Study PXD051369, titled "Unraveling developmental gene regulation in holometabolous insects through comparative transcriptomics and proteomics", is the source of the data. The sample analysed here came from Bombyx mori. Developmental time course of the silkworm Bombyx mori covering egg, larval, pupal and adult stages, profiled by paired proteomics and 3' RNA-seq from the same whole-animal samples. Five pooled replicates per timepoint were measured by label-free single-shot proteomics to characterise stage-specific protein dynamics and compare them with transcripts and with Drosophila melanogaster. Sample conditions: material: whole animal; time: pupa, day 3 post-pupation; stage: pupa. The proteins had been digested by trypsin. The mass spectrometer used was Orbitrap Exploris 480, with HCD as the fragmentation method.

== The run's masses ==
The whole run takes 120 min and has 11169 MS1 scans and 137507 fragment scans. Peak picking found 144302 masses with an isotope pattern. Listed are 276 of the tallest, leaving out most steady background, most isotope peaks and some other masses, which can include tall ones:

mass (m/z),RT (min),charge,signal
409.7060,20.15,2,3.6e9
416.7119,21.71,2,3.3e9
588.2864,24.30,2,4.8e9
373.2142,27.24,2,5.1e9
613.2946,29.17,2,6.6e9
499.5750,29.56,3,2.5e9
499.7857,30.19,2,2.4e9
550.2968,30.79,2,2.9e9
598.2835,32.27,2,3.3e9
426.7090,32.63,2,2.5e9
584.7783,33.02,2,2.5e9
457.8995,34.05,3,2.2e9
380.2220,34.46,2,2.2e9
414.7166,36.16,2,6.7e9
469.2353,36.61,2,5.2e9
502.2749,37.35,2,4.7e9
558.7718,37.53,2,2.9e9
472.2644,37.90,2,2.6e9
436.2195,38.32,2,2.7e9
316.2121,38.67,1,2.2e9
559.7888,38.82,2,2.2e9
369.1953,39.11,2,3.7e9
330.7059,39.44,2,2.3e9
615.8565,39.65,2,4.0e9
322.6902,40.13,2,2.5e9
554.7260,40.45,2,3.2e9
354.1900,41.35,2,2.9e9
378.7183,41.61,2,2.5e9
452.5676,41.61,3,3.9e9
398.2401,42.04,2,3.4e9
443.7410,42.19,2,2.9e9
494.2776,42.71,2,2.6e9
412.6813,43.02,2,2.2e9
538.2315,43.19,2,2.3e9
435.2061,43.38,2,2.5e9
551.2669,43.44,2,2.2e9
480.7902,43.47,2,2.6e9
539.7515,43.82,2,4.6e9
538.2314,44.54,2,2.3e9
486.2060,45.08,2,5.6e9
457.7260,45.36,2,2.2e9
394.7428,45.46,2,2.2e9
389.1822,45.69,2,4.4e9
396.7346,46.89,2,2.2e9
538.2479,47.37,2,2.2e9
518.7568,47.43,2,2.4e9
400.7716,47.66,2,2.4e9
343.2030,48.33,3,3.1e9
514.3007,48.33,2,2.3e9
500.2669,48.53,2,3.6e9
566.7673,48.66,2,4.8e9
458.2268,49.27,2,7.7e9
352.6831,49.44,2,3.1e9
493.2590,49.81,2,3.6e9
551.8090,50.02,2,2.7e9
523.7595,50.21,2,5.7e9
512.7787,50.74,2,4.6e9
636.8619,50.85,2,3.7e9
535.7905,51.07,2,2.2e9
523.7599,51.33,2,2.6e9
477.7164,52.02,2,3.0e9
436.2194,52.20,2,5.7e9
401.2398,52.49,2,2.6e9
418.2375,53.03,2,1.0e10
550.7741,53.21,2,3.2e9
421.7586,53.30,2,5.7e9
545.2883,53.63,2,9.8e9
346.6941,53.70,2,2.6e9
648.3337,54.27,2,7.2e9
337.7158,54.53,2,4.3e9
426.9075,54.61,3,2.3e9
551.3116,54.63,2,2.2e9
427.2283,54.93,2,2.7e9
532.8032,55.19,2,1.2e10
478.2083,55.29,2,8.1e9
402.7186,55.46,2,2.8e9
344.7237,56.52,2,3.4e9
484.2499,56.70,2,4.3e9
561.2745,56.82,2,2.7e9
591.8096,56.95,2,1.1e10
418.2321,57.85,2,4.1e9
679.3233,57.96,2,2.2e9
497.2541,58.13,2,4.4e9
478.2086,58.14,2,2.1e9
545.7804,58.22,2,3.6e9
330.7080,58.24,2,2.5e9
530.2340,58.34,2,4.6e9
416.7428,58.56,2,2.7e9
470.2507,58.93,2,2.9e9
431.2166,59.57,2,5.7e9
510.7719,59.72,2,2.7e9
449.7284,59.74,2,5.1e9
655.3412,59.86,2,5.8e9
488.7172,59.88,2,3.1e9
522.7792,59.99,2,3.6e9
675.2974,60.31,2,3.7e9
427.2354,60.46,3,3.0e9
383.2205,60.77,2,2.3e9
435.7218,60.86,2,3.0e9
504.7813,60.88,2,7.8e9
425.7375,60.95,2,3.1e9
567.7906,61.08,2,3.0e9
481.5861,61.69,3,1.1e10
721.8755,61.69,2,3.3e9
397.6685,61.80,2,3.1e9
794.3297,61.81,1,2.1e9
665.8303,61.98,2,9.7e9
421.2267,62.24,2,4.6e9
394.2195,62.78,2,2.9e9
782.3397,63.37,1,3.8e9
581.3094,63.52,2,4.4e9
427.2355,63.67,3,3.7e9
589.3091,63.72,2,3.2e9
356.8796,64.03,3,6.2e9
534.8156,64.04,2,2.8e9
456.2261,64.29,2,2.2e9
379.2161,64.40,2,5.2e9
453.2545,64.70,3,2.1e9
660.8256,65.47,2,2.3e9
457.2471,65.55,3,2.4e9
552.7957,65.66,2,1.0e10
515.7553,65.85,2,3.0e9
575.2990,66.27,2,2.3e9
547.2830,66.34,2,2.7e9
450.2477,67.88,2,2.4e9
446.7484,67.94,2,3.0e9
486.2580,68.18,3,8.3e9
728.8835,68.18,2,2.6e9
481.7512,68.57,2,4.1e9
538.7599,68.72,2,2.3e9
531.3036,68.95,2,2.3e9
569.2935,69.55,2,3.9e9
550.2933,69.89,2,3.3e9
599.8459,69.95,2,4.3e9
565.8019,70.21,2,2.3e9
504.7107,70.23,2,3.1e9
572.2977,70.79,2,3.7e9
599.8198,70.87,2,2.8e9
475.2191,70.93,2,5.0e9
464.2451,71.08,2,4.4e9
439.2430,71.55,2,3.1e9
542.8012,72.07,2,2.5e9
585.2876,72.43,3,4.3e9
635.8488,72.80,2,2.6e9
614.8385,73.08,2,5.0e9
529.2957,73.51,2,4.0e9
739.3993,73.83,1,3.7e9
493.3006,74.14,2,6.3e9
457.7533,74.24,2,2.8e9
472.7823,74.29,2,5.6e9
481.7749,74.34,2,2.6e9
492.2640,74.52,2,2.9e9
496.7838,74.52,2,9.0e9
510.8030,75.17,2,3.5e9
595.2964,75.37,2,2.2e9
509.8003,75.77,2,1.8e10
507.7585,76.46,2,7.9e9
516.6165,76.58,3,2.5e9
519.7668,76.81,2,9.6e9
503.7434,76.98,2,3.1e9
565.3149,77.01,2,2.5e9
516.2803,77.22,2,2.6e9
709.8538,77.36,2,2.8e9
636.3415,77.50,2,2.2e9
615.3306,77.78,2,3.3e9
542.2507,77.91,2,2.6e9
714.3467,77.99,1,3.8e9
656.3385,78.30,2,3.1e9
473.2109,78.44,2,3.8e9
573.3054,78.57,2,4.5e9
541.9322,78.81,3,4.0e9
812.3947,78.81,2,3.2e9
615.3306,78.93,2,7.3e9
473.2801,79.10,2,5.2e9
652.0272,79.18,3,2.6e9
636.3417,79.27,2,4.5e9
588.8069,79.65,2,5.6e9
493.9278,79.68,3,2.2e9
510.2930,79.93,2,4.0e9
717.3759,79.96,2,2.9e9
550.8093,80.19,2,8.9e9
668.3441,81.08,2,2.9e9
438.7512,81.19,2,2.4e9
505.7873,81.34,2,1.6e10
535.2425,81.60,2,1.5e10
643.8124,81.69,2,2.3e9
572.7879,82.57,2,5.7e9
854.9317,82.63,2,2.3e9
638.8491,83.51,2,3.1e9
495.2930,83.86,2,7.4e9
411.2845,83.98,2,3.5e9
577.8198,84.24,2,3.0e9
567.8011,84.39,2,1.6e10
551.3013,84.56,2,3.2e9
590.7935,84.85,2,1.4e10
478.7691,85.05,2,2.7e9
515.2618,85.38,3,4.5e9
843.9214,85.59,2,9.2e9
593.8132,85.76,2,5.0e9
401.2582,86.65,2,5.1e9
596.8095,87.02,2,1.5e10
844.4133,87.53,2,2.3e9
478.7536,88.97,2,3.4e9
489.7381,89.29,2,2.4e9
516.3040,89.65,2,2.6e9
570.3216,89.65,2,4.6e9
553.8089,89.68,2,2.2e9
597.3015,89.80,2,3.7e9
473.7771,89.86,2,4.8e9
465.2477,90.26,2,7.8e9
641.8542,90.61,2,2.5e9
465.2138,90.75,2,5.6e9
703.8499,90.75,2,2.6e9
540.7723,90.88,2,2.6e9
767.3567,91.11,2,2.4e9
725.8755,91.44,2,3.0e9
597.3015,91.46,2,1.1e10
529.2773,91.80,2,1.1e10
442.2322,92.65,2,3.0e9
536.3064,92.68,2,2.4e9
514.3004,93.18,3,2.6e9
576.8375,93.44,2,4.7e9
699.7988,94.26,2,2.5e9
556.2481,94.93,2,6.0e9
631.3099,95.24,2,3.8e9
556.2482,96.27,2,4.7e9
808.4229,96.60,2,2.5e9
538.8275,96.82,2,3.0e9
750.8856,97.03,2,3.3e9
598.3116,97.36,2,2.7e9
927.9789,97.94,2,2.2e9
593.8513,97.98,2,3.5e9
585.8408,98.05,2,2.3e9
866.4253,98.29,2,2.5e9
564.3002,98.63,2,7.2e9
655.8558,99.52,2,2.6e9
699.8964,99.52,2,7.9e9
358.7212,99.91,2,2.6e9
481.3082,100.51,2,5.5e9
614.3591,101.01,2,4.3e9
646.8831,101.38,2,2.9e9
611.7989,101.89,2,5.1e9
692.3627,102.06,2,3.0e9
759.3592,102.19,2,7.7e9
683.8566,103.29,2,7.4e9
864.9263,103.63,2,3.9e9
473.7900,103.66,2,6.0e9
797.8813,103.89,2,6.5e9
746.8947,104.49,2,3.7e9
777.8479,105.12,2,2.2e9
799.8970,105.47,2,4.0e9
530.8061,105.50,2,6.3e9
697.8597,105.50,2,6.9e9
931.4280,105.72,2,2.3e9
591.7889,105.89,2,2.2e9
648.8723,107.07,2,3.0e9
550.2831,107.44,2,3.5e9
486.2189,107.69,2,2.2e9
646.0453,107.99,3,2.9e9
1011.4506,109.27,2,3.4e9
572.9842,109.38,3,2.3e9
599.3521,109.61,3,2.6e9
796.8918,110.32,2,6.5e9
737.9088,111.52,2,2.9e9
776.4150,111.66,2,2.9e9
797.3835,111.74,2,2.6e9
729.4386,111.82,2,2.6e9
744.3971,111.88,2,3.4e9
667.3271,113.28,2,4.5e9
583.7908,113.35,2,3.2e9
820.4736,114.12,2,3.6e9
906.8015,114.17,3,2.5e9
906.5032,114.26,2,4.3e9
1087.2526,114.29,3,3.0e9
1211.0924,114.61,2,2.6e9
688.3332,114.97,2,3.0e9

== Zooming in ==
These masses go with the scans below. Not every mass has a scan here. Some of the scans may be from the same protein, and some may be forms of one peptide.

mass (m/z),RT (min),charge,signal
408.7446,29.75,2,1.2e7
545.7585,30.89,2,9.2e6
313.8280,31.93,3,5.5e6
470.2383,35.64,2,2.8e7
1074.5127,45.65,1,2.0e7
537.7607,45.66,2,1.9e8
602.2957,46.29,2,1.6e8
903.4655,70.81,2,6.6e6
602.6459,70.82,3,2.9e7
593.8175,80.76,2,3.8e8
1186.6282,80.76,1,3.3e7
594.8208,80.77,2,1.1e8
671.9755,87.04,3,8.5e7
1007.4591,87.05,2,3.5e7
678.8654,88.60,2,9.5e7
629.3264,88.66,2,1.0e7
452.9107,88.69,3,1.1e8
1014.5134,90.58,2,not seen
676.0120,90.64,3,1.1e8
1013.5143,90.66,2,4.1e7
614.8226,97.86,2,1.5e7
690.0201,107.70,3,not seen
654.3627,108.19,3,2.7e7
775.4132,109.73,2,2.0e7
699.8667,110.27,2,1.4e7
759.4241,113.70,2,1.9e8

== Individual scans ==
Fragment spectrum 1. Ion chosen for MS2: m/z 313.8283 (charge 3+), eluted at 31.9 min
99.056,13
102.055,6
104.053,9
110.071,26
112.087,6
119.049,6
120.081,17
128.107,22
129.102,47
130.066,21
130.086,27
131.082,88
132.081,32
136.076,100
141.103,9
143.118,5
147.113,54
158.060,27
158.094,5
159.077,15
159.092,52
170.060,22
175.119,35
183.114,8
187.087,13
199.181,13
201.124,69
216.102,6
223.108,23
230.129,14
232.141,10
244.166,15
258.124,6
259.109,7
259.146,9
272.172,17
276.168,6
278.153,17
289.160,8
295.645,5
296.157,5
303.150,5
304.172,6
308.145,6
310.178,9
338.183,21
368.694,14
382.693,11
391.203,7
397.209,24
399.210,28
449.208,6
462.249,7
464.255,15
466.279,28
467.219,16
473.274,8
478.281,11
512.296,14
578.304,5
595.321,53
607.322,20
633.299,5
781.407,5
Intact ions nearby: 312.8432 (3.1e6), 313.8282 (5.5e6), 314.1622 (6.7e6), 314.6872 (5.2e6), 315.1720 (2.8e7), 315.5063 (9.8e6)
Assignment: SAWEYRK 0.95
Matched peaks: y1 +K at 147.113 | y3 +YR at 466.279 | y4 +E at 595.321 | y5 +W at 781.407 | y5^2 at 391.203 | b2 +SA at 159.077 | y1-H2O at 129.102 | y1-NH3 at 130.086 | y4-H2O^2 at 289.160 | y5-NH3^2 at 382.693 | a2 at 131.082 | Imm-E at 102.055 | Imm-R-NH3 at 112.087 | Imm-Y at 136.076 | Imm-W at 159.092

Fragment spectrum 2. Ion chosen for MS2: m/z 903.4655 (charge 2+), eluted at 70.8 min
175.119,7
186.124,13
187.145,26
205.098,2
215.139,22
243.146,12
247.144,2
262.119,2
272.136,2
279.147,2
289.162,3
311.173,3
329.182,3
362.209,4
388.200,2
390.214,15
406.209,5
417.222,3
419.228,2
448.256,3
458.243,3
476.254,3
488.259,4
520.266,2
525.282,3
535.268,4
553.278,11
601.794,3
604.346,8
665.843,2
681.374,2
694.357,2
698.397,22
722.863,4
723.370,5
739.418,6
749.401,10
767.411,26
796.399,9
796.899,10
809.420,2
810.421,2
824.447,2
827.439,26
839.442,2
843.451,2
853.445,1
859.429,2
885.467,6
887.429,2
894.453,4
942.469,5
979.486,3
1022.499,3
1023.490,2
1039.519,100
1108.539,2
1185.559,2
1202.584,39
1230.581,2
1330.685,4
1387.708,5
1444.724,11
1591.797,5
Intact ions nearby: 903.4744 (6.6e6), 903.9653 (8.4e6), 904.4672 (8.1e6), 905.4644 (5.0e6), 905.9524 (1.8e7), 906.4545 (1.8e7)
Assignment: TLFGGKYPDEPLAQNR 0.99
Matched peaks: y1 +R at 175.119 | y2 +N at 289.162 | y3 +Q at 417.222 | y4 +A at 488.259 | y6 +PL at 698.397 | y7 +E at 827.439 | y8 +D at 942.469 | y9 +P at 1039.519 | y9^2 at 520.266 | y10 +Y at 1202.584 | y10^2 at 601.794 | y11 +K at 1330.685 | y11^2 at 665.843 | y12 +G at 1387.708 | y12^2 at 694.357 | y13 +G at 1444.724 | y13^2 at 722.863 | y14 +F at 1591.797 | y14^2 at 796.399 | b2 +TL at 215.139 | b3 +F at 362.209 | b4 +G at 419.228 | b5 +G at 476.254 | b6 +K at 604.346 | b7 +Y at 767.411 | b9 +PD at 979.486 | b10 +E at 1108.539 | y2-NH3 at 272.136 | y6-NH3 at 681.374 | y9-NH3 at 1022.499 | y10-NH3 at 1185.559 | b5-H2O at 458.243 | b7-H2O at 749.401 | a2 at 187.145 | a5 at 448.256 | a7 at 739.418 | prec-H2O^2 at 894.453 | int. GK at 186.124 | int. FG at 205.098 | int. GGK at 243.146 | int. FGG at 262.119 | int. FGGK at 390.214 | int. GGKY at 406.209 | y13^2+i at 723.370 | y14^2+i at 796.899

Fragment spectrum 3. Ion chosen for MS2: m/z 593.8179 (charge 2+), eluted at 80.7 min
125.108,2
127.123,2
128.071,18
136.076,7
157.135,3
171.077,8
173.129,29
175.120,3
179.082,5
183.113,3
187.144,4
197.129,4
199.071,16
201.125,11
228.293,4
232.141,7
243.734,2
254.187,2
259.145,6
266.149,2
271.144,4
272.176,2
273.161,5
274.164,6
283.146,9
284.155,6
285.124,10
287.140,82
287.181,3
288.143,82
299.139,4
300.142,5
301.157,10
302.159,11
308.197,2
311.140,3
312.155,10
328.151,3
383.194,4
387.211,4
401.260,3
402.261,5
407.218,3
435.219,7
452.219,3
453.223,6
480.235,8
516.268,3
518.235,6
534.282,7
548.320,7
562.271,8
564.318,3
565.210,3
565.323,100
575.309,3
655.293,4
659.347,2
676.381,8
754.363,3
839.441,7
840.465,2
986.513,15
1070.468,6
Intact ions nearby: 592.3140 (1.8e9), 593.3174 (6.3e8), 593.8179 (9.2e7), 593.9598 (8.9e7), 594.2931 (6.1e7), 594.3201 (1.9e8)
Assignment: TVFYQIYPR 0.99
Matched peaks: y1 +R at 175.120 | y2 +P at 272.176 | y4 +IY at 548.320 | y5 +Q at 676.381 | y6 +Y at 839.441 | y7 +F at 986.513 | b2 +TV at 201.125 | y4-NH3^2 at 266.149 | y5-NH3 at 659.347 | b2-H2O at 183.113 | a2 at 173.129 | Imm-Y at 136.076

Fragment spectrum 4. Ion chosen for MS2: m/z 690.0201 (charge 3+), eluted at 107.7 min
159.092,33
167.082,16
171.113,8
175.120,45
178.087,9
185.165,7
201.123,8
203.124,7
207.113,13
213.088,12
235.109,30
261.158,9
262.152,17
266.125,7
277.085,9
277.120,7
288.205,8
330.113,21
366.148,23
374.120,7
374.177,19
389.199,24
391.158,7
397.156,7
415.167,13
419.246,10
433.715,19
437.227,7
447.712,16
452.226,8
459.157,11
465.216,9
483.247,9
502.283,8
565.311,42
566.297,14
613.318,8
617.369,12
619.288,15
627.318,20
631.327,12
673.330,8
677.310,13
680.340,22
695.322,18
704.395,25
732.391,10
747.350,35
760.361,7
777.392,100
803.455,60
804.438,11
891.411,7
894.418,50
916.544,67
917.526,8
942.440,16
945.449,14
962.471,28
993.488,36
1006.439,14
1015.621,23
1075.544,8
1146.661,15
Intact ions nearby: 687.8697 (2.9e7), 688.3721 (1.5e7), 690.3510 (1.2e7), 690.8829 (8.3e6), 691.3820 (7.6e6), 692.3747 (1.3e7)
Assignment: [Acetyl]-YYLHQFVIGQPDLNYR 0.85 / something else 0.15
Matched peaks: y1 +R at 175.120 | y3 +NY at 452.226 | y4 +L at 565.311 | y5 +D at 680.340 | y6 +P at 777.392 | y6^2 at 389.199 | y8 +GQ at 962.471 | b4 at 619.288 | b5 +Q at 747.350 | b5^2 at 374.177 | b6 +F at 894.418 | b6^2 at 447.712 | b7 +V at 993.488 | y6-NH3 at 760.361 | y8-NH3 at 945.449 | a1 at 178.087 | int. IG at 171.113 | int. PD at 213.088 | int. HQ at 266.125

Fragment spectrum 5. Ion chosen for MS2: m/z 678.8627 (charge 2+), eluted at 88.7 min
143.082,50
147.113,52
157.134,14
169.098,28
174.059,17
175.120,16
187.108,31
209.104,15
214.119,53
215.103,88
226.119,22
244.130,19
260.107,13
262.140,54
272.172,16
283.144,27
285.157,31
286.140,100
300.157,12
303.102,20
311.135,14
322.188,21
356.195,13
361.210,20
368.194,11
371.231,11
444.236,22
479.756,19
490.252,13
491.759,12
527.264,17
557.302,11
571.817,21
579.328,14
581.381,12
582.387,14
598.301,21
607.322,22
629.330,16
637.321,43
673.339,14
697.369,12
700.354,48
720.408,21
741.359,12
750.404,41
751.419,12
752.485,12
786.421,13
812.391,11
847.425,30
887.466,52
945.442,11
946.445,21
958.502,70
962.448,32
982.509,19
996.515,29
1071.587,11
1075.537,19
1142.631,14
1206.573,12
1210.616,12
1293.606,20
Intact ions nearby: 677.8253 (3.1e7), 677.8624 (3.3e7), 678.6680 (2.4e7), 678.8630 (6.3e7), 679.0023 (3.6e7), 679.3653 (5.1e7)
Assignment: VDAIAHLFEVDK 0.99
Matched peaks: y1 +K at 147.113 | y2 +D at 262.140 | y3 +V at 361.210 | y4 +E at 490.252 | y5 +F at 637.321 | y6 +L at 750.404 | y7 +H at 887.466 | y7^2 at 444.236 | y8 +A at 958.502 | y8^2 at 479.756 | y9 +I at 1071.587 | y10 +A at 1142.631 | y10^2 at 571.817 | y11^2 +D at 629.330 | b2 +VD at 215.103 | b3 +A at 286.140 | b6 +IAH at 607.322 | b7 +L at 720.408 | b9 +FE at 996.515 | b11 +VD at 1210.616 | y2-H2O at 244.130 | a2 at 187.108 | a6 at 579.328 | int. AH at 209.104 | int. DAI at 300.157 | int. IAH at 322.188 | int. HLFE at 527.264
Looks chimeric with: AAAAAATAAASMIDFPGAHYR/3 at m/z 678.67, with b2 at 143.082 | y1 at 175.120 | b3 at 214.119 | b4 at 285.157 | b5 at 356.195 | y6 at 700.354 | y7 at 847.425 | y8 at 962.448 | y9 at 1075.537 | y10 at 1206.573 | y11 at 1293.606

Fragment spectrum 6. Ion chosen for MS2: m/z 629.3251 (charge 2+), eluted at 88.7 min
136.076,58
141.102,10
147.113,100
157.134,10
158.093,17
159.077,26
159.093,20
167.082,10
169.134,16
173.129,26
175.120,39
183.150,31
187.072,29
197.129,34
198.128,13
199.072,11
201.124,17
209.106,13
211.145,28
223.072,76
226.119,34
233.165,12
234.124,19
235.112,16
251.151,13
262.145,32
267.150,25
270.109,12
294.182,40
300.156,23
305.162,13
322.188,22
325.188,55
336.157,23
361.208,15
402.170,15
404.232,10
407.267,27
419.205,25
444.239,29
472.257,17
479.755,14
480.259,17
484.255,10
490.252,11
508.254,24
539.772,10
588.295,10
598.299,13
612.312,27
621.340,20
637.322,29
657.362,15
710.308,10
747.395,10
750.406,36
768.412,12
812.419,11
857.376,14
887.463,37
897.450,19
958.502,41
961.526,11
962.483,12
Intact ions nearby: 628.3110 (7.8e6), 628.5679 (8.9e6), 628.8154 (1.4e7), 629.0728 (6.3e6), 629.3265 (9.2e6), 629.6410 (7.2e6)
Relative to scan 5, this peptide measures about 99.08 Da lighter. The peaks in common include that scan's y3, y4, y5, y6, y7, y7^2, y8 and y8^2. Moved by the same mass: that scan's b6 to 508.254 (b5 here), b7 to 621.340 (b6 here), b9 to 897.450 (b8 here).
Assignment: DAIAHLFEVDK 0.99
Matched peaks: y1 +K at 147.113 | y3 +VD at 361.208 | y4 +E at 490.252 | y5 +F at 637.322 | y6 +L at 750.406 | y7 +H at 887.463 | y7^2 at 444.239 | y8 +A at 958.502 | y8^2 at 479.755 | b2 +DA at 187.072 | b3 +I at 300.156 | b5 +AH at 508.254 | b6 +L at 621.340 | b7 +F at 768.412 | b8 +E at 897.450 | a2 at 159.077 | a5 at 480.259 | int. IAH at 322.188

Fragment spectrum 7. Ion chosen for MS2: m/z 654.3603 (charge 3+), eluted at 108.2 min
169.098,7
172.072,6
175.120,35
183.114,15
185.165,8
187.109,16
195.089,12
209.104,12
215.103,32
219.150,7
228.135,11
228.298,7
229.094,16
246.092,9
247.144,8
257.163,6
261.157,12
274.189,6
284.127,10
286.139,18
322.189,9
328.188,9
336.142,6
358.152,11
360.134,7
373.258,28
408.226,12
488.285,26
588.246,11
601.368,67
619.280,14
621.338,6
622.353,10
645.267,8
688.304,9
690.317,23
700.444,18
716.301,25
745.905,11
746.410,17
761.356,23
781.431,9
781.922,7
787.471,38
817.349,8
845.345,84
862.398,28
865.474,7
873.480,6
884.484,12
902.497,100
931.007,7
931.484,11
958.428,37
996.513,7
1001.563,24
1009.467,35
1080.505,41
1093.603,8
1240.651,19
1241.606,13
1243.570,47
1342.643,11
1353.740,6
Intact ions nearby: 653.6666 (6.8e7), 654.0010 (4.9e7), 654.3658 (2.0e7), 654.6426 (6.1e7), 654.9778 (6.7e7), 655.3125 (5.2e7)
Assignment: VDAIAHLFEVDKTLFGGK with an M+1 precursor 0.99
Matched peaks: y3 +GGK at 261.157 | y4 +F at 408.226 | y6 +TL at 622.353 | y8 +DK at 865.474 | y10 +EV at 1093.603 | y11 +F at 1240.651 | y12 +L at 1353.740 | y13^2 +H at 745.905 | y14^2 +A at 781.431 | y16^2 +AI at 873.480 | y17^2 +D at 931.007 | b2 +VD at 215.103 | b3 +A at 286.139 | b9 at 996.513 | a2 at 187.109 | y13^2+i at 746.410

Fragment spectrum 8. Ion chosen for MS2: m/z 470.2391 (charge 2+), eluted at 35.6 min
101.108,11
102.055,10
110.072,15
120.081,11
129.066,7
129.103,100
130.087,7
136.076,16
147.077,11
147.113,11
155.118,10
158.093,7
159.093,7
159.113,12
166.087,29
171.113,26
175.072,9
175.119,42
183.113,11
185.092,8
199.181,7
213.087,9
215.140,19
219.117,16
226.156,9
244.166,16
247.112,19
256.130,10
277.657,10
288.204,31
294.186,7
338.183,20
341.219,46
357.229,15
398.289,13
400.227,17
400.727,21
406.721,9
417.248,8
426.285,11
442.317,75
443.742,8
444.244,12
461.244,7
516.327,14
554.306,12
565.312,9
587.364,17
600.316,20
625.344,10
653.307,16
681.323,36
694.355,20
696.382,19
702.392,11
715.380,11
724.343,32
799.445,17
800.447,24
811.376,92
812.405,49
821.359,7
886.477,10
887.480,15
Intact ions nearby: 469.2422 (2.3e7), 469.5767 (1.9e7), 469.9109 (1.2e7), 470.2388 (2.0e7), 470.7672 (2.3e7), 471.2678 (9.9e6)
Assignment: KSAWEYR 0.90
Matched peaks: y1 +R at 175.119 | y2 +Y at 338.183 | y4 +WE at 653.307 | y5 +A at 724.343 | y6 +S at 811.376 | y1-NH3 at 158.093 | a1 at 101.108 | Imm-E at 102.055 | Imm-Y at 136.076 | Imm-W at 159.093

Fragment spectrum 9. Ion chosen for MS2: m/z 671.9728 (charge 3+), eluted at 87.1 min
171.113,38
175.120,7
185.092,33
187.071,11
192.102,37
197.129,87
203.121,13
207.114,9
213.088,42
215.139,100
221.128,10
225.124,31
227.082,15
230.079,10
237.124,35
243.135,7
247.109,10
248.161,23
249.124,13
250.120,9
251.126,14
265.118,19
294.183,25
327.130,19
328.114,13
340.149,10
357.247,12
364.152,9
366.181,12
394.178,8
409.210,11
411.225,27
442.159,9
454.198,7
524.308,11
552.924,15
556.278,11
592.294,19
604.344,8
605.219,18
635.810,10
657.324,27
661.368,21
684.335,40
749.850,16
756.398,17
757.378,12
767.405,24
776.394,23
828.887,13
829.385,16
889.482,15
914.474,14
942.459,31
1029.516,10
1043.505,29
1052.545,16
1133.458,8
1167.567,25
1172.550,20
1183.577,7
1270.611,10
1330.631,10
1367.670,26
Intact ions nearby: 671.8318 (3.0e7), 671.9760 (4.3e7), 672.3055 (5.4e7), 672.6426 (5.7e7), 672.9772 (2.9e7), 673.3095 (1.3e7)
Assignment: EIDPDNYDYLDHIYTK 0.99
Matched peaks: y2 +TK at 248.161 | y3 +Y at 411.225 | y4 +I at 524.308 | y5 +H at 661.368 | y6 +D at 776.394 | y7 +L at 889.482 | y8 +Y at 1052.545 | y9 +D at 1167.567 | y10 +Y at 1330.631 | y13^2 +PDN at 828.887 | y13^3 at 552.924 | b2 +EI at 243.135 | b2-H2O at 225.124 | b3-H2O at 340.149 | a2 at 215.139 | int. PDN at 327.130 | int. DPD at 328.114 | int. LDH at 366.181 | int. YDY at 442.159 | int. PDNYD at 605.219 | y13^2+i at 829.385
Looks chimeric with: GIETGEVTFDFK/2 at m/z 671.83, with b2 at 171.113 | y2 at 294.183 | y3 at 409.210 | y4 at 556.278 | y5 at 657.324 | y6 at 756.398 | y8 at 942.459 | y9 at 1043.505 | y10 at 1172.550

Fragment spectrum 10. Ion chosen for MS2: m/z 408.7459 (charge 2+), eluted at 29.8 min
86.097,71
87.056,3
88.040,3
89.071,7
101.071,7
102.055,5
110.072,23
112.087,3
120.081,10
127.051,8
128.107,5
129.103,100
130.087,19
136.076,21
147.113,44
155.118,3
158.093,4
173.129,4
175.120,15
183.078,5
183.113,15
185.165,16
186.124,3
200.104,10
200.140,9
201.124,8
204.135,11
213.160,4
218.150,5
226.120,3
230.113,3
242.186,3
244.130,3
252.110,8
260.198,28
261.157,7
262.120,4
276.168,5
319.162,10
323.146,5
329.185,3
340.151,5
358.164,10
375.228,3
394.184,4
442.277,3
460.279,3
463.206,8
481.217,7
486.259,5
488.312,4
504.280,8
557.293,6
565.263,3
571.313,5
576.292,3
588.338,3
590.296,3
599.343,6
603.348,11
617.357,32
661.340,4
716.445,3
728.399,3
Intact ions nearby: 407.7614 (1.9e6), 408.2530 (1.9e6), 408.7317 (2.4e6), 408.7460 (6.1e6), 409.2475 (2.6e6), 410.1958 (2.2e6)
Assignment: AKELDIK 0.80 / something else 0.20
Matched peaks: y1 +K at 147.113 | y2 +I at 260.198 | y3 +D at 375.228 | y4 +L at 488.312 | y5 +E at 617.357 | b2 +AK at 200.140 | b3 +E at 329.185 | b4 +L at 442.277 | b5 +D at 557.293 | y1-H2O at 129.103 | y1-NH3 at 130.087 | y2-H2O at 242.186 | y5-H2O at 599.343 | b2-NH3 at 183.113 | int. ELD-H2O at 340.151 | int. ELD at 358.164 | int. KELD at 486.259 | Imm-L/I at 86.097 | Imm-D at 88.040 | Imm-E at 102.055

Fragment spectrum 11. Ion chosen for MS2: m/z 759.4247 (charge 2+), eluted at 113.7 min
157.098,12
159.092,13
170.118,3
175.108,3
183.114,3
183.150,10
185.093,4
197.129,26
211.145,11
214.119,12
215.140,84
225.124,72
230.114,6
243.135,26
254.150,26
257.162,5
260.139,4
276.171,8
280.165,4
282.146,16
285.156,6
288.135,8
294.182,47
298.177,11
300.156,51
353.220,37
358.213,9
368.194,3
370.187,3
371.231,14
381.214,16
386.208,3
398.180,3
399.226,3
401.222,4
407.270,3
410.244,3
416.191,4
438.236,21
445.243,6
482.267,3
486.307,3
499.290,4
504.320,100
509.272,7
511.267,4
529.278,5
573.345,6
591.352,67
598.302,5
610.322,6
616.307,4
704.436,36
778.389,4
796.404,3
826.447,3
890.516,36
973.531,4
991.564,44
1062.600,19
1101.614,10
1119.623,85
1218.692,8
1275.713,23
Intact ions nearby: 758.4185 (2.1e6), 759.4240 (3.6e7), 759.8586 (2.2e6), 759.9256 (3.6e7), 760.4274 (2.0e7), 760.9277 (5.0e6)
Assignment: ELGVGATWLSPIFK 0.99
Matched peaks: y2 +FK at 294.182 | y3 +I at 407.270 | y4 +P at 504.320 | y5 +S at 591.352 | y6 +L at 704.436 | y7 +W at 890.516 | y8 +T at 991.564 | y9 +A at 1062.600 | y10 +G at 1119.623 | y11 +V at 1218.692 | y12 +G at 1275.713 | b2 +EL at 243.135 | b3 +G at 300.156 | b4 +V at 399.226 | y2-H2O at 276.171 | y4-H2O at 486.307 | y5-H2O at 573.345 | y10-H2O at 1101.614 | b2-H2O at 225.124 | b3-H2O at 282.146 | b4-H2O at 381.214 | b5-H2O at 438.236 | b6-H2O at 509.272 | b7-H2O at 610.322 | b8-H2O at 796.404 | a2 at 215.140 | a4 at 371.231 | int. GV at 157.098 | int. PI-CO at 183.150 | int. SP at 185.093 | int. PI at 211.145 | int. GVG at 214.119 | int. GAT at 230.114 | int. TW-CO at 260.139 | int. LSP-H2O at 280.165 | int. GVGA at 285.156 | int. TW at 288.135 | int. LSP at 298.177 | int. PIF at 358.213 | int. TWL at 401.222 | int. GATW at 416.191 | int. SPIF at 445.243 | Imm-W at 159.092

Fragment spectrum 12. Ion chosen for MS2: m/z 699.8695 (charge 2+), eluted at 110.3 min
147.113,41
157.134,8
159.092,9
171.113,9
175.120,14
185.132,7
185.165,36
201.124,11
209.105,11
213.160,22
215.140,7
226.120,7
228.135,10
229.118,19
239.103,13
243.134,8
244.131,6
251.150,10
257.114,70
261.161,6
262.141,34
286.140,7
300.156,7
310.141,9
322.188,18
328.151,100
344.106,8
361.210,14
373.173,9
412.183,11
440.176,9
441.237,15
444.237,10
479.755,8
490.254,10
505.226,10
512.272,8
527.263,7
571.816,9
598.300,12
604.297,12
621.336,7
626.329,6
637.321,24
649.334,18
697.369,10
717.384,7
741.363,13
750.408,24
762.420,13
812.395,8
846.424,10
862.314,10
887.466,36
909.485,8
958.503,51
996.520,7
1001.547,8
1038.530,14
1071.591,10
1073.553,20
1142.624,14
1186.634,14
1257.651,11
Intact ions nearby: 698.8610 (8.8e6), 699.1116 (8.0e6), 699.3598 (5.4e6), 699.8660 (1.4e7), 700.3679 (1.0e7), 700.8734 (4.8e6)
Against scan 5, the neutral mass is about 42.01 Da heavier. Shared peaks include that scan's y6, y7, y7^2, y8, y8^2, y9, y10 and y10^2. Moved by the same mass: that scan's b2 to 257.114, b3 to 328.151, b6 to 649.334, b7 to 762.420, b9 to 1038.530.
Assignment: [Acetyl]-VDAIAHLFEVDK 0.85 / something else 0.15
Matched peaks: y1 +K at 147.113 | y2 +D at 262.141 | y3 +V at 361.210 | y4 +E at 490.254 | y5 +F at 637.321 | y6 +L at 750.408 | y7 +H at 887.466 | y7^2 at 444.237 | y8 +A at 958.503 | y8^2 at 479.755 | y9 +I at 1071.591 | y10 +A at 1142.624 | y10^2 at 571.816 | y11 +D at 1257.651 | b2 +[Acetyl]-VD at 257.114 | b3 +A at 328.151 | b4 +I at 441.237 | b5 +A at 512.272 | b6 +H at 649.334 | b7 +L at 762.420 | b8 +F at 909.485 | b9 +E at 1038.530 | y2-H2O at 244.131 | b2-H2O at 239.103 | b3-H2O at 310.141 | a2 at 229.118 | a3 at 300.156 | a6 at 621.336 | int. AH at 209.105 | int. HL at 251.150 | int. LF at 261.161 | int. IAH at 322.188 | int. HLFE at 527.263

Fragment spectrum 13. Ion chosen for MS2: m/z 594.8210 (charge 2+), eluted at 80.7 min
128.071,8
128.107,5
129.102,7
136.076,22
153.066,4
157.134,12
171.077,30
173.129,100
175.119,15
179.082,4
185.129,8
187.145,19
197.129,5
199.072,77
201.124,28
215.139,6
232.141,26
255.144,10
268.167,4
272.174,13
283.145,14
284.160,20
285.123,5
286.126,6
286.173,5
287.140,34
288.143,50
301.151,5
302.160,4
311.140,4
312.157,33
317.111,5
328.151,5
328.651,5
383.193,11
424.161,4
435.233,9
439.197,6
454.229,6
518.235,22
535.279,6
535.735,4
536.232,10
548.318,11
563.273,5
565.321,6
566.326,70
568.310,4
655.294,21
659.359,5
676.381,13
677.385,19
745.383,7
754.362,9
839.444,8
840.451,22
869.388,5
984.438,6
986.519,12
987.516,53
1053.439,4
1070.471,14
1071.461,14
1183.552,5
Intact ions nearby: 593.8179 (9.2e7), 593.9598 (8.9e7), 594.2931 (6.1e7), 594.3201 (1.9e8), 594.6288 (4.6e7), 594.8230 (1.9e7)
Assignment: TVFYQIYPR with an M+2 precursor 0.99
Matched peaks: y1 +R at 175.119 | y2 +P at 272.174 | y3 +Y at 435.233 | y4 +I at 548.318 | y5 +Q at 676.381 | y6 +Y at 839.444 | y7 +F at 986.519 | b2 +TV at 201.124 | y2-NH3 at 255.144 | y5-NH3 at 659.359 | a2 at 173.129 | int. FYQ at 439.197 | Imm-Y at 136.076 | y5+i at 677.385 | y6+i at 840.451 | y7+i at 987.516

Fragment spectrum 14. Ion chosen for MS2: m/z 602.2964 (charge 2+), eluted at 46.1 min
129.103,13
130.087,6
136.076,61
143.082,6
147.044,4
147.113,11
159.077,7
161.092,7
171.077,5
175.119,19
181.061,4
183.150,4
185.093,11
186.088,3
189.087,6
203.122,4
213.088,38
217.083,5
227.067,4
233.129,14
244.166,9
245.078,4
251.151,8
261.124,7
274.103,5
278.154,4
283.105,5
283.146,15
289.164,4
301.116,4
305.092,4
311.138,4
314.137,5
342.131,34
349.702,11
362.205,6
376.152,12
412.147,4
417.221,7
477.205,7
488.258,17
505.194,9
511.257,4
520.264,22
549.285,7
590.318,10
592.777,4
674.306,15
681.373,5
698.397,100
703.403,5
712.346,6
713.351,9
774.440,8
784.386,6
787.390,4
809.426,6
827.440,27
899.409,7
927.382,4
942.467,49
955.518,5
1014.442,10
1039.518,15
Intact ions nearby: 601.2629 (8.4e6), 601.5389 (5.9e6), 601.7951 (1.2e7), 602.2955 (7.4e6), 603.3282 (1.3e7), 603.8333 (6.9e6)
Assignment: YPDEPLAQNR with an M+1 precursor 0.99
Matched peaks: y1 +R at 175.119 | y2 +N at 289.164 | y3 +Q at 417.221 | y4 +A at 488.258 | y6 +PL at 698.397 | y6^2 at 349.702 | y7 +E at 827.440 | y8 +D at 942.467 | y9 +P at 1039.518 | y9^2 at 520.264 | b2 +YP at 261.124 | b3 +D at 376.152 | b4 +E at 505.194 | y6-NH3 at 681.373 | y7-H2O at 809.426 | y9-H2O^2 at 511.257 | a2 at 233.129 | int. PD-CO at 185.093 | int. PD at 213.088 | int. DE-CO at 217.083 | int. DE-H2O at 227.067 | int. DE at 245.078 | int. PDE at 342.131 | Imm-Y at 136.076

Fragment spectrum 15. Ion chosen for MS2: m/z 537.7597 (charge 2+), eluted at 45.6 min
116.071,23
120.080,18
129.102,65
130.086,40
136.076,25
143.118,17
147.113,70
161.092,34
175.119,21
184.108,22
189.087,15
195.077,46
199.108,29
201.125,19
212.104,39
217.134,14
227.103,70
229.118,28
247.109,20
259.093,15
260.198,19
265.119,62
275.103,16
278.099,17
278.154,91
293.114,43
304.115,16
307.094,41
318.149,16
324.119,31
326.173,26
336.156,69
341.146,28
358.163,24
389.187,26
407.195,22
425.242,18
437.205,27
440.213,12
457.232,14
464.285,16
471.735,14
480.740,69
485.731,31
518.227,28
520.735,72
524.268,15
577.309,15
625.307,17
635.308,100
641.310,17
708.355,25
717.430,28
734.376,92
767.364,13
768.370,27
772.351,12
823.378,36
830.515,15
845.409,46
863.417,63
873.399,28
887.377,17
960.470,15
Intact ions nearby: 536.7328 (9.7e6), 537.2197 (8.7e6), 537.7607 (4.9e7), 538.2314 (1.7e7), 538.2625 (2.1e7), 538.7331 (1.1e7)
Assignment: NPEVVEEMK 0.99
Matched peaks: y1 +K at 147.113 | y2 +M at 278.154 | y3 +E at 407.195 | y5 +VE at 635.308 | y6 +V at 734.376 | y7 +E at 863.417 | y8 +P at 960.470 | y8^2 at 480.740 | b2 +NP at 212.104 | b3 +E at 341.146 | b4 +V at 440.213 | y1-H2O at 129.102 | y1-NH3 at 130.086 | y3-H2O at 389.187 | y4-H2O at 518.227 | y7-H2O at 845.409 | y8-H2O^2 at 471.735 | b2-NH3 at 195.077 | b3-NH3 at 324.119 | a2 at 184.108 | int. PE-CO at 199.108 | int. EV-CO at 201.125 | int. PE at 227.103 | int. EV at 229.118 | int. EE at 259.093 | int. PEV at 326.173 | int. VEE at 358.163 | int. PEVV at 425.242 | int. EVVE at 457.232
Looks chimeric with: TSDMTFM[Oxidation]AR/2 at m/z 538.23, with y1 at 175.119 | b2 at 189.087 | b3 at 304.115 | y5 at 641.310 | y6 at 772.351 | y7 at 887.377

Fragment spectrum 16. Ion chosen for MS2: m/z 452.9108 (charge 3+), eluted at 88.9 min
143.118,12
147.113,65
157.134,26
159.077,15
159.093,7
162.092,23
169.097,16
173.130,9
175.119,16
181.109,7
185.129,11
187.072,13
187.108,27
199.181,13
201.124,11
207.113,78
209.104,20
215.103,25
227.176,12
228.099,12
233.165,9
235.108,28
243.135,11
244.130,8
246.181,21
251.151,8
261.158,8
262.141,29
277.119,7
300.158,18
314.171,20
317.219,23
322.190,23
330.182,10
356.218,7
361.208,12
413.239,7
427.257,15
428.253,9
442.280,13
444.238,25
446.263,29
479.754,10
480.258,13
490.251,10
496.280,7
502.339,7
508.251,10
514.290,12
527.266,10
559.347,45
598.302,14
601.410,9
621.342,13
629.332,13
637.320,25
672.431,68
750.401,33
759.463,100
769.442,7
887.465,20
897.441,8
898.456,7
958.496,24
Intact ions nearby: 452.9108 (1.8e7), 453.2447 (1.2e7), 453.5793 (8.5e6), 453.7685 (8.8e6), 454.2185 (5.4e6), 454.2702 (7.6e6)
The same neutral mass as scan 5, at another charge and at about the same time. Shared peaks include that scan's y4, y5, y6, y7, y7^2, y8, y8^2 and y11^2.
Assignment: VDAIAHLFEVDK 0.99
Matched peaks: y1 +K at 147.113 | y2 +D at 262.141 | y3 +V at 361.208 | y3^2 at 181.109 | y4 +E at 490.251 | y5 +F at 637.320 | y6 +L at 750.401 | y7 +H at 887.465 | y7^2 at 444.238 | y8 +A at 958.496 | y8^2 at 479.754 | y11^2 +DAI at 629.332 | b2 +VD at 215.103 | y2-H2O at 244.130 | a2 at 187.108 | int. DAI at 300.158 | int. IAH at 322.190 | int. HLFE at 527.266

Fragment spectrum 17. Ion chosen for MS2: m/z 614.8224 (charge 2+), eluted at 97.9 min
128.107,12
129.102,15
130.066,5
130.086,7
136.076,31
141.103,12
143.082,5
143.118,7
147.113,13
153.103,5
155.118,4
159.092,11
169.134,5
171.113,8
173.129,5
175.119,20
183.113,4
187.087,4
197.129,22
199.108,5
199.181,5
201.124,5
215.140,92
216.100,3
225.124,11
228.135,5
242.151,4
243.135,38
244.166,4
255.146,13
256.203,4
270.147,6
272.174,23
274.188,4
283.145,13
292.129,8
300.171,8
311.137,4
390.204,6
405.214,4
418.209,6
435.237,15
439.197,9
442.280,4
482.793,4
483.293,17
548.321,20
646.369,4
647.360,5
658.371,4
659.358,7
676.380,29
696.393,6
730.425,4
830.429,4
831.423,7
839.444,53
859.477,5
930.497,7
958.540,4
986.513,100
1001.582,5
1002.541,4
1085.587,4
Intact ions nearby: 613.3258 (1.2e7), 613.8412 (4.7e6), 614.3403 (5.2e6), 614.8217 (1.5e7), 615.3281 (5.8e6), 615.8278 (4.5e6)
Against scan 3, this peptide measures about 42.01 Da heavier. Shared peaks include that scan's y1, y2, y4, y5, y6 and y7. Shifted by that mass: that scan's b2 to 243.135.
Assignment: [Acetyl]-TVFYQIYPR 0.85 / something else 0.15
Matched peaks: y1 +R at 175.119 | y2 +P at 272.174 | y3 +Y at 435.237 | y4 +I at 548.321 | y5 +Q at 676.380 | y6 +Y at 839.444 | y7 +F at 986.513 | y8 +V at 1085.587 | b2 +[Acetyl]-TV at 243.135 | b3 +F at 390.204 | y2-NH3 at 255.146 | y3-NH3 at 418.209 | y5-NH3 at 659.358 | b2-H2O at 225.124 | a2 at 215.140 | int. QI at 242.151 | int. FY-CO at 283.145 | int. YQ at 292.129 | int. FY at 311.137 | int. YQI at 405.214 | int. FYQ at 439.197 | Imm-Y at 136.076

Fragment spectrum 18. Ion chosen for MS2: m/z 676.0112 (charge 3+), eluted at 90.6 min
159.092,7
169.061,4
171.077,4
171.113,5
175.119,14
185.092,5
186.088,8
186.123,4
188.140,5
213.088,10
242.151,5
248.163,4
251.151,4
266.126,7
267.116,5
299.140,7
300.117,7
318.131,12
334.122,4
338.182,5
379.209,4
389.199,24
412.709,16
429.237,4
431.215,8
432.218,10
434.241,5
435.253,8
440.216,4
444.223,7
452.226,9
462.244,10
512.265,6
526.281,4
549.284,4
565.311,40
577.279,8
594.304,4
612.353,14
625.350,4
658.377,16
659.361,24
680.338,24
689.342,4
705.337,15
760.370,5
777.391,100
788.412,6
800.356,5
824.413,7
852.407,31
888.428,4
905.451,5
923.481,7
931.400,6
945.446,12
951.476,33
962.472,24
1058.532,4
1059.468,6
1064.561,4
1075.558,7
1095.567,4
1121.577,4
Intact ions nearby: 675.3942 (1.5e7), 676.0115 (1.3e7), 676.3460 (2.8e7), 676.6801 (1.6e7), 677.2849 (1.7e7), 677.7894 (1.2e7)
Against scan 4, this peptide measures about 42.03 Da lighter. Recurring here: scan 4's y1, y3, y4, y5, y6, y6^2 and y8. Moved by the same mass: that scan's b5 to 705.337, b6 to 852.407, b7 to 951.476.
Assignment: YYLHQFVIGQPDLNYR 0.99
Matched peaks: y1 +R at 175.119 | y2 +Y at 338.182 | y3 +N at 452.226 | y4 +L at 565.311 | y5 +D at 680.338 | y6 +P at 777.391 | y6^2 at 389.199 | y7 +Q at 905.451 | y8 +G at 962.472 | y9 +I at 1075.558 | b3 +YYL at 440.216 | b4 +H at 577.279 | b5 +Q at 705.337 | b6 +F at 852.407 | b7 +V at 951.476 | b8 +I at 1064.561 | b9 +G at 1121.577 | y6-NH3 at 760.370 | y7-NH3 at 888.428 | y7-H2O^2 at 444.223 | y8-NH3 at 945.446 | y9-NH3 at 1058.532 | a2 at 299.140 | a4 at 549.284 | a6 at 824.413 | a7 at 923.481 | int. IG at 171.113 | int. PD-CO at 185.092 | int. GQ at 186.088 | int. PD at 213.088 | int. LH at 251.151 | int. HQ at 266.126 | int. LHQ at 379.209 | int. HQFV at 512.265 | int. LHQF at 526.281

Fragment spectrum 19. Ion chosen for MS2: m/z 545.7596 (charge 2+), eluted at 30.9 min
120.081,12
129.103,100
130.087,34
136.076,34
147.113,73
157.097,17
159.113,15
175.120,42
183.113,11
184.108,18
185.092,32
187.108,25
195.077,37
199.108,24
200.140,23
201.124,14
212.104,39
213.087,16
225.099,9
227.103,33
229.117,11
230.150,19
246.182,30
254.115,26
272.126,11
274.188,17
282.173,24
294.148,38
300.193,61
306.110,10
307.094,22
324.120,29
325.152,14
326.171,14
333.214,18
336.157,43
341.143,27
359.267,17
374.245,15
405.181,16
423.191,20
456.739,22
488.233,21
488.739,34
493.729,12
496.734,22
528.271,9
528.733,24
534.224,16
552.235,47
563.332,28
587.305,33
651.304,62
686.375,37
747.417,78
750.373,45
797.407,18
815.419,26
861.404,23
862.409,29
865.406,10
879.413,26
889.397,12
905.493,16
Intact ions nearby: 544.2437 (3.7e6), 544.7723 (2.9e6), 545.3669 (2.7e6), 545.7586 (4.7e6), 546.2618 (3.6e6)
Relative to scan 15, this peptide measures about 16.00 Da heavier. The peaks in common include scan 15's b2, b3 and y1. Shifted by that mass: that scan's y2 to 294.148, y3 to 423.191, y5 to 651.304, y6 to 750.373, y7 to 879.413.
Assignment: NPEVVEEM[Oxidation]K 0.99
Matched peaks: y1 +K at 147.113 | y2 +M[Oxidation] at 294.148 | y3 +E at 423.191 | y4 +E at 552.235 | y5 +V at 651.304 | y6 +V at 750.373 | y7 +E at 879.413 | y8^2 +P at 488.739 | b2 +NP at 212.104 | b3 +E at 341.143 | y1-H2O at 129.103 | y1-NH3 at 130.087 | y2-CH4SO at 230.150 | y3-H2O at 405.181 | y4-CH4SO at 488.233 | y4-H2O at 534.224 | y5-CH4SO at 587.305 | y6-CH4SO at 686.375 | y7-CH4SO at 815.419 | y7-H2O at 861.404 | y8-CH4SO^2 at 456.739 | b2-NH3 at 195.077 | b3-NH3 at 324.120 | a2 at 184.108 | int. PEV at 326.171

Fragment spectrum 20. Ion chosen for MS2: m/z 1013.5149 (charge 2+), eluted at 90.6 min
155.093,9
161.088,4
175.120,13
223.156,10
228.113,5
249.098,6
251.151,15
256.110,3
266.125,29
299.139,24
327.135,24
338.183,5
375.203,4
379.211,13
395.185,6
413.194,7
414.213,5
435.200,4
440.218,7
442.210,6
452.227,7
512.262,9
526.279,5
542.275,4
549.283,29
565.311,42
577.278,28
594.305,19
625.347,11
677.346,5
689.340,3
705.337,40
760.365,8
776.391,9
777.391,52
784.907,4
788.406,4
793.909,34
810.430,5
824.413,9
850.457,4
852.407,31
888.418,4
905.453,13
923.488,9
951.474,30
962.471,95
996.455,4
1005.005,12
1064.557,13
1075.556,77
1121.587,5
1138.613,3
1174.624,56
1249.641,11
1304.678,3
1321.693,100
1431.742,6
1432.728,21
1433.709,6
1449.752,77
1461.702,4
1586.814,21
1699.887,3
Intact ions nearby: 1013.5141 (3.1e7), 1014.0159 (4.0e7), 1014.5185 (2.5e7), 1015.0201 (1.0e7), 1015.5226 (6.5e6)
Same neutral mass as scan 18, in a different charge state and at about the same time. Shared peaks include that scan's y1, y2, y3, y4, y6, y7, y8 and y9.
Assignment: YYLHQFVIGQPDLNYR 0.99
Matched peaks: y1 +R at 175.120 | y2 +Y at 338.183 | y3 +N at 452.227 | y4 +L at 565.311 | y6 +PD at 777.391 | y7 +Q at 905.453 | y8 +G at 962.471 | y9 +I at 1075.556 | y10 +V at 1174.624 | y11 +F at 1321.693 | y12 +Q at 1449.752 | y13 +H at 1586.814 | y13^2 at 793.909 | y14 +L at 1699.887 | y14^2 at 850.457 | b2 +YY at 327.135 | b3 +L at 440.218 | b4 +H at 577.278 | b5 +Q at 705.337 | b6 +F at 852.407 | b7 +V at 951.474 | b8 +I at 1064.557 | b9 +G at 1121.587 | b10 +Q at 1249.641 | y3-NH3 at 435.200 | y6-NH3 at 760.365 | y7-NH3 at 888.418 | y12-H2O at 1431.742 | y12-NH3 at 1432.728 | y13-H2O^2 at 784.907 | a2 at 299.139 | a4 at 549.283 | a5 at 677.346 | a6 at 824.413 | prec-NH3^2 at 1005.005 | int. LH-CO at 223.156 | int. LH at 251.151 | int. HQ at 266.125 | int. QFV at 375.203 | int. LHQ at 379.211 | int. HQF at 413.194 | int. YLH at 414.213 | int. HQFV at 512.262 | int. LHQF at 526.279 | int. YLHQ at 542.275

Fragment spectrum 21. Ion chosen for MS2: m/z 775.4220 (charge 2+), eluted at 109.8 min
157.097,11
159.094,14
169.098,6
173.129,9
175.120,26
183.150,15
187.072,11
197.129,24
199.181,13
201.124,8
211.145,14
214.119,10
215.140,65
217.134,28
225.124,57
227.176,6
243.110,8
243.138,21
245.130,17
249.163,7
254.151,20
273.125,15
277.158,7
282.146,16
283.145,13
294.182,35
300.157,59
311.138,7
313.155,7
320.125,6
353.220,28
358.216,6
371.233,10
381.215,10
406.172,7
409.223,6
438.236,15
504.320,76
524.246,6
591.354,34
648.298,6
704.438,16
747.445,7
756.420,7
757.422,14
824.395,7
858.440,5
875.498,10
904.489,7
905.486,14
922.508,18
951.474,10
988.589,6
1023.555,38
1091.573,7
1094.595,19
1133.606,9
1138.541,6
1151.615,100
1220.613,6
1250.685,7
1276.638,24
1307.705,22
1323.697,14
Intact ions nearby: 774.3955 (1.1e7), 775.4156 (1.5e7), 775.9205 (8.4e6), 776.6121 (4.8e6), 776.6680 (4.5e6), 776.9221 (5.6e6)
Against scan 11, this peptide measures about 31.99 Da heavier. The peaks in common include scan 11's b2, b3, y2, y4, y5 and y6. Shifted by that mass: scan 11's y7 to 922.508, y8 to 1023.555, y9 to 1094.595, y10 to 1151.615, y11 to 1250.685.
Assignment: ELGVGATW[Dioxidation]LSPIFK 0.90
Matched peaks: y2 +FK at 294.182 | y4 +PI at 504.320 | y5 +S at 591.354 | y6 +L at 704.438 | y7 +W[Dioxidation] at 922.508 | y8 +T at 1023.555 | y9 +A at 1094.595 | y10 +G at 1151.615 | y11 +V at 1250.685 | y12 +G at 1307.705 | b2 +EL at 243.138 | b3 +G at 300.157 | y2-NH3 at 277.158 | y7-H2O at 904.489 | y7-NH3 at 905.486 | y10-H2O at 1133.606 | b2-H2O at 225.124 | b3-H2O at 282.146 | b4-H2O at 381.215 | b5-H2O at 438.236 | a2 at 215.140 | int. GV at 157.097 | int. LS-CO at 173.129 | int. PI-CO at 183.150 | int. LS at 201.124 | int. PI at 211.145 | int. GVG at 214.119 | int. TW[Dioxidation] at 320.125 | int. PIF at 358.216 | Imm-W at 159.094

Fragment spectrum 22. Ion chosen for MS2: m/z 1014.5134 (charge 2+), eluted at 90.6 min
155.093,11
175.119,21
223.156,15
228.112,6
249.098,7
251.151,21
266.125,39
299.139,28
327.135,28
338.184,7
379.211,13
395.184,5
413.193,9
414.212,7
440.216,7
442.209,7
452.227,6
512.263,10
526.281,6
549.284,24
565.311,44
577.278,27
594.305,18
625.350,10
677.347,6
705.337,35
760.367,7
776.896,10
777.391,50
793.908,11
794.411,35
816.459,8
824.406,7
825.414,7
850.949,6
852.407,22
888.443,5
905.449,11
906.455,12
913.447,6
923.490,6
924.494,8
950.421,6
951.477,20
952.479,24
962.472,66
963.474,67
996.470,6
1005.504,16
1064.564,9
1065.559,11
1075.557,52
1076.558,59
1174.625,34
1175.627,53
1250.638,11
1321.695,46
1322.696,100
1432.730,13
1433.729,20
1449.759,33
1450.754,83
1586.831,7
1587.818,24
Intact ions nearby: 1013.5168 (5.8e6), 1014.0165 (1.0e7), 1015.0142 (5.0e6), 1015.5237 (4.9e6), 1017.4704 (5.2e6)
Assignment: YYLHQFVIGQPDLNYR with an M+2 precursor 0.99
Matched peaks: y1 +R at 175.119 | y2 +Y at 338.184 | y3 +N at 452.227 | y4 +L at 565.311 | y6 +PD at 777.391 | y7 +Q at 905.449 | y8 +G at 962.472 | y9 +I at 1075.557 | y10 +V at 1174.625 | y11 +F at 1321.695 | y12 +Q at 1449.759 | y13^2 +H at 793.908 | b2 +YY at 327.135 | b3 +L at 440.216 | b4 +H at 577.278 | b5 +Q at 705.337 | b6 +F at 852.407 | b7 +V at 951.477 | b8 +I at 1064.564 | y6-NH3 at 760.367 | y12-NH3 at 1432.730 | a2 at 299.139 | a4 at 549.284 | a5 at 677.347 | a6 at 824.406 | int. LH-CO at 223.156 | int. LH at 251.151 | int. HQ at 266.125 | int. LHQ at 379.211 | int. HQF at 413.193 | int. YLH at 414.212 | int. HQFV at 512.263 | int. LHQF at 526.281 | y13^2+i at 794.411 | a6+i at 825.414 | y7+i at 906.455 | b7+i at 952.479 | y8+i at 963.474 | b8+i at 1065.559 | y9+i at 1076.558 | y10+i at 1175.627 | y11+i at 1322.696 | y12-NH3+i at 1433.729 | y12+i at 1450.754

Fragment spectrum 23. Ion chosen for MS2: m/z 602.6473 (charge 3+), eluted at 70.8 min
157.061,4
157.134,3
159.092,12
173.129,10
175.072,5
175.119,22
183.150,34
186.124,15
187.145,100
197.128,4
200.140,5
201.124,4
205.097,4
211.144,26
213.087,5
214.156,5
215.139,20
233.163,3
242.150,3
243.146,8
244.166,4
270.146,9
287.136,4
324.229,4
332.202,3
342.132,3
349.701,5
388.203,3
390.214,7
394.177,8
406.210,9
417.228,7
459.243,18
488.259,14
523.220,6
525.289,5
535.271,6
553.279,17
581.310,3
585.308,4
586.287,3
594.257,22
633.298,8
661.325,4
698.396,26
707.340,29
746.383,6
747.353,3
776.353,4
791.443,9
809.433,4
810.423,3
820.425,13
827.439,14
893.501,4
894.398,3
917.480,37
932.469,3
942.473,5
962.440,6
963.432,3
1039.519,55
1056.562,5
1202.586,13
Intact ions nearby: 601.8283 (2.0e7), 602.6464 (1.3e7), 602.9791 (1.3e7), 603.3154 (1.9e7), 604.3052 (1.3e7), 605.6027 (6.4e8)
The same neutral mass as scan 2, in a different charge state and at about the same time. Recurring here: that scan's b2, y1, y4, y6, y7, y8, y9 and y10.
Assignment: TLFGGKYPDEPLAQNR 0.99
Matched peaks: y1 +R at 175.119 | y4 +AQN at 488.259 | y6 +PL at 698.396 | y6^2 at 349.701 | y7 +E at 827.439 | y8 +D at 942.473 | y9 +P at 1039.519 | y10 +Y at 1202.586 | b2 +TL at 215.139 | y7-H2O at 809.433 | b2-H2O at 197.128 | a2 at 187.145 | int. PL-CO at 183.150 | int. GK at 186.124 | int. FG at 205.097 | int. PL at 211.144 | int. PD at 213.087 | int. GGK at 243.146 | int. PDE at 342.132 | int. FGGK at 390.214 | int. GGKY at 406.210

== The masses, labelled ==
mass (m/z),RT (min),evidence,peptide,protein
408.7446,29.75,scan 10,AKELDIK (uncertain),"BmMal2, if the peptide is right"
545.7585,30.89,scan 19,NPEVVEEM[Oxidation]K,BmMal2
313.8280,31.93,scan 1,SAWEYRK,BmMal2
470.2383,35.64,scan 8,KSAWEYR,BmMal2
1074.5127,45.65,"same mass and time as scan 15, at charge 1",NPEVVEEMK,BmMal2
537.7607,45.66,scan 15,NPEVVEEMK,BmMal2
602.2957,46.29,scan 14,YPDEPLAQNR with an M+1 precursor,BmMal2
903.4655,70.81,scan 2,TLFGGKYPDEPLAQNR,BmMal2
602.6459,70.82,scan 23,TLFGGKYPDEPLAQNR,BmMal2
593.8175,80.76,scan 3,TVFYQIYPR,BmMal2
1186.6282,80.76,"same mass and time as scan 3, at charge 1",TVFYQIYPR,BmMal2
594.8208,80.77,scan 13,TVFYQIYPR with an M+2 precursor,BmMal2
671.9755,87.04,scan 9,EIDPDNYDYLDHIYTK,BmMal2
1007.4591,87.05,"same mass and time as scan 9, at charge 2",EIDPDNYDYLDHIYTK,BmMal2
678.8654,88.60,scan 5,VDAIAHLFEVDK,BmMal2
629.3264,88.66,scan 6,DAIAHLFEVDK,BmMal2
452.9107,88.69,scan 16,VDAIAHLFEVDK,BmMal2
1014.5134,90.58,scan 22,YYLHQFVIGQPDLNYR with an M+2 precursor,BmMal2
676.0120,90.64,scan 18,YYLHQFVIGQPDLNYR,BmMal2
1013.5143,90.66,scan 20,YYLHQFVIGQPDLNYR,BmMal2
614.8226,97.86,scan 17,[Acetyl]-TVFYQIYPR,BmMal2
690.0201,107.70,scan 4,[Acetyl]-YYLHQFVIGQPDLNYR,BmMal2
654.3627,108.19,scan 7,VDAIAHLFEVDKTLFGGK with an M+1 precursor,BmMal2
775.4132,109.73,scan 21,ELGVGATW[Dioxidation]LSPIFK,BmMal2
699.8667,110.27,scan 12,[Acetyl]-VDAIAHLFEVDK,BmMal2
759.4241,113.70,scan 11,ELGVGATWLSPIFK,BmMal2

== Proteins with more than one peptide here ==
- Scans 1, 2, 3, 4, 5, 6, 7, 8, 9, 11, 12, 13, 14, 15, 16, 17, 18, 19, 20, 21, 22 and 23: 12 peptides of alpha-glucosidase (BmMal2, D8KY55). These scans cover residues 31-39, 64-77, 172-179, 184-208 and 224-267 of its 583 residues. Scan 10 may belong here too.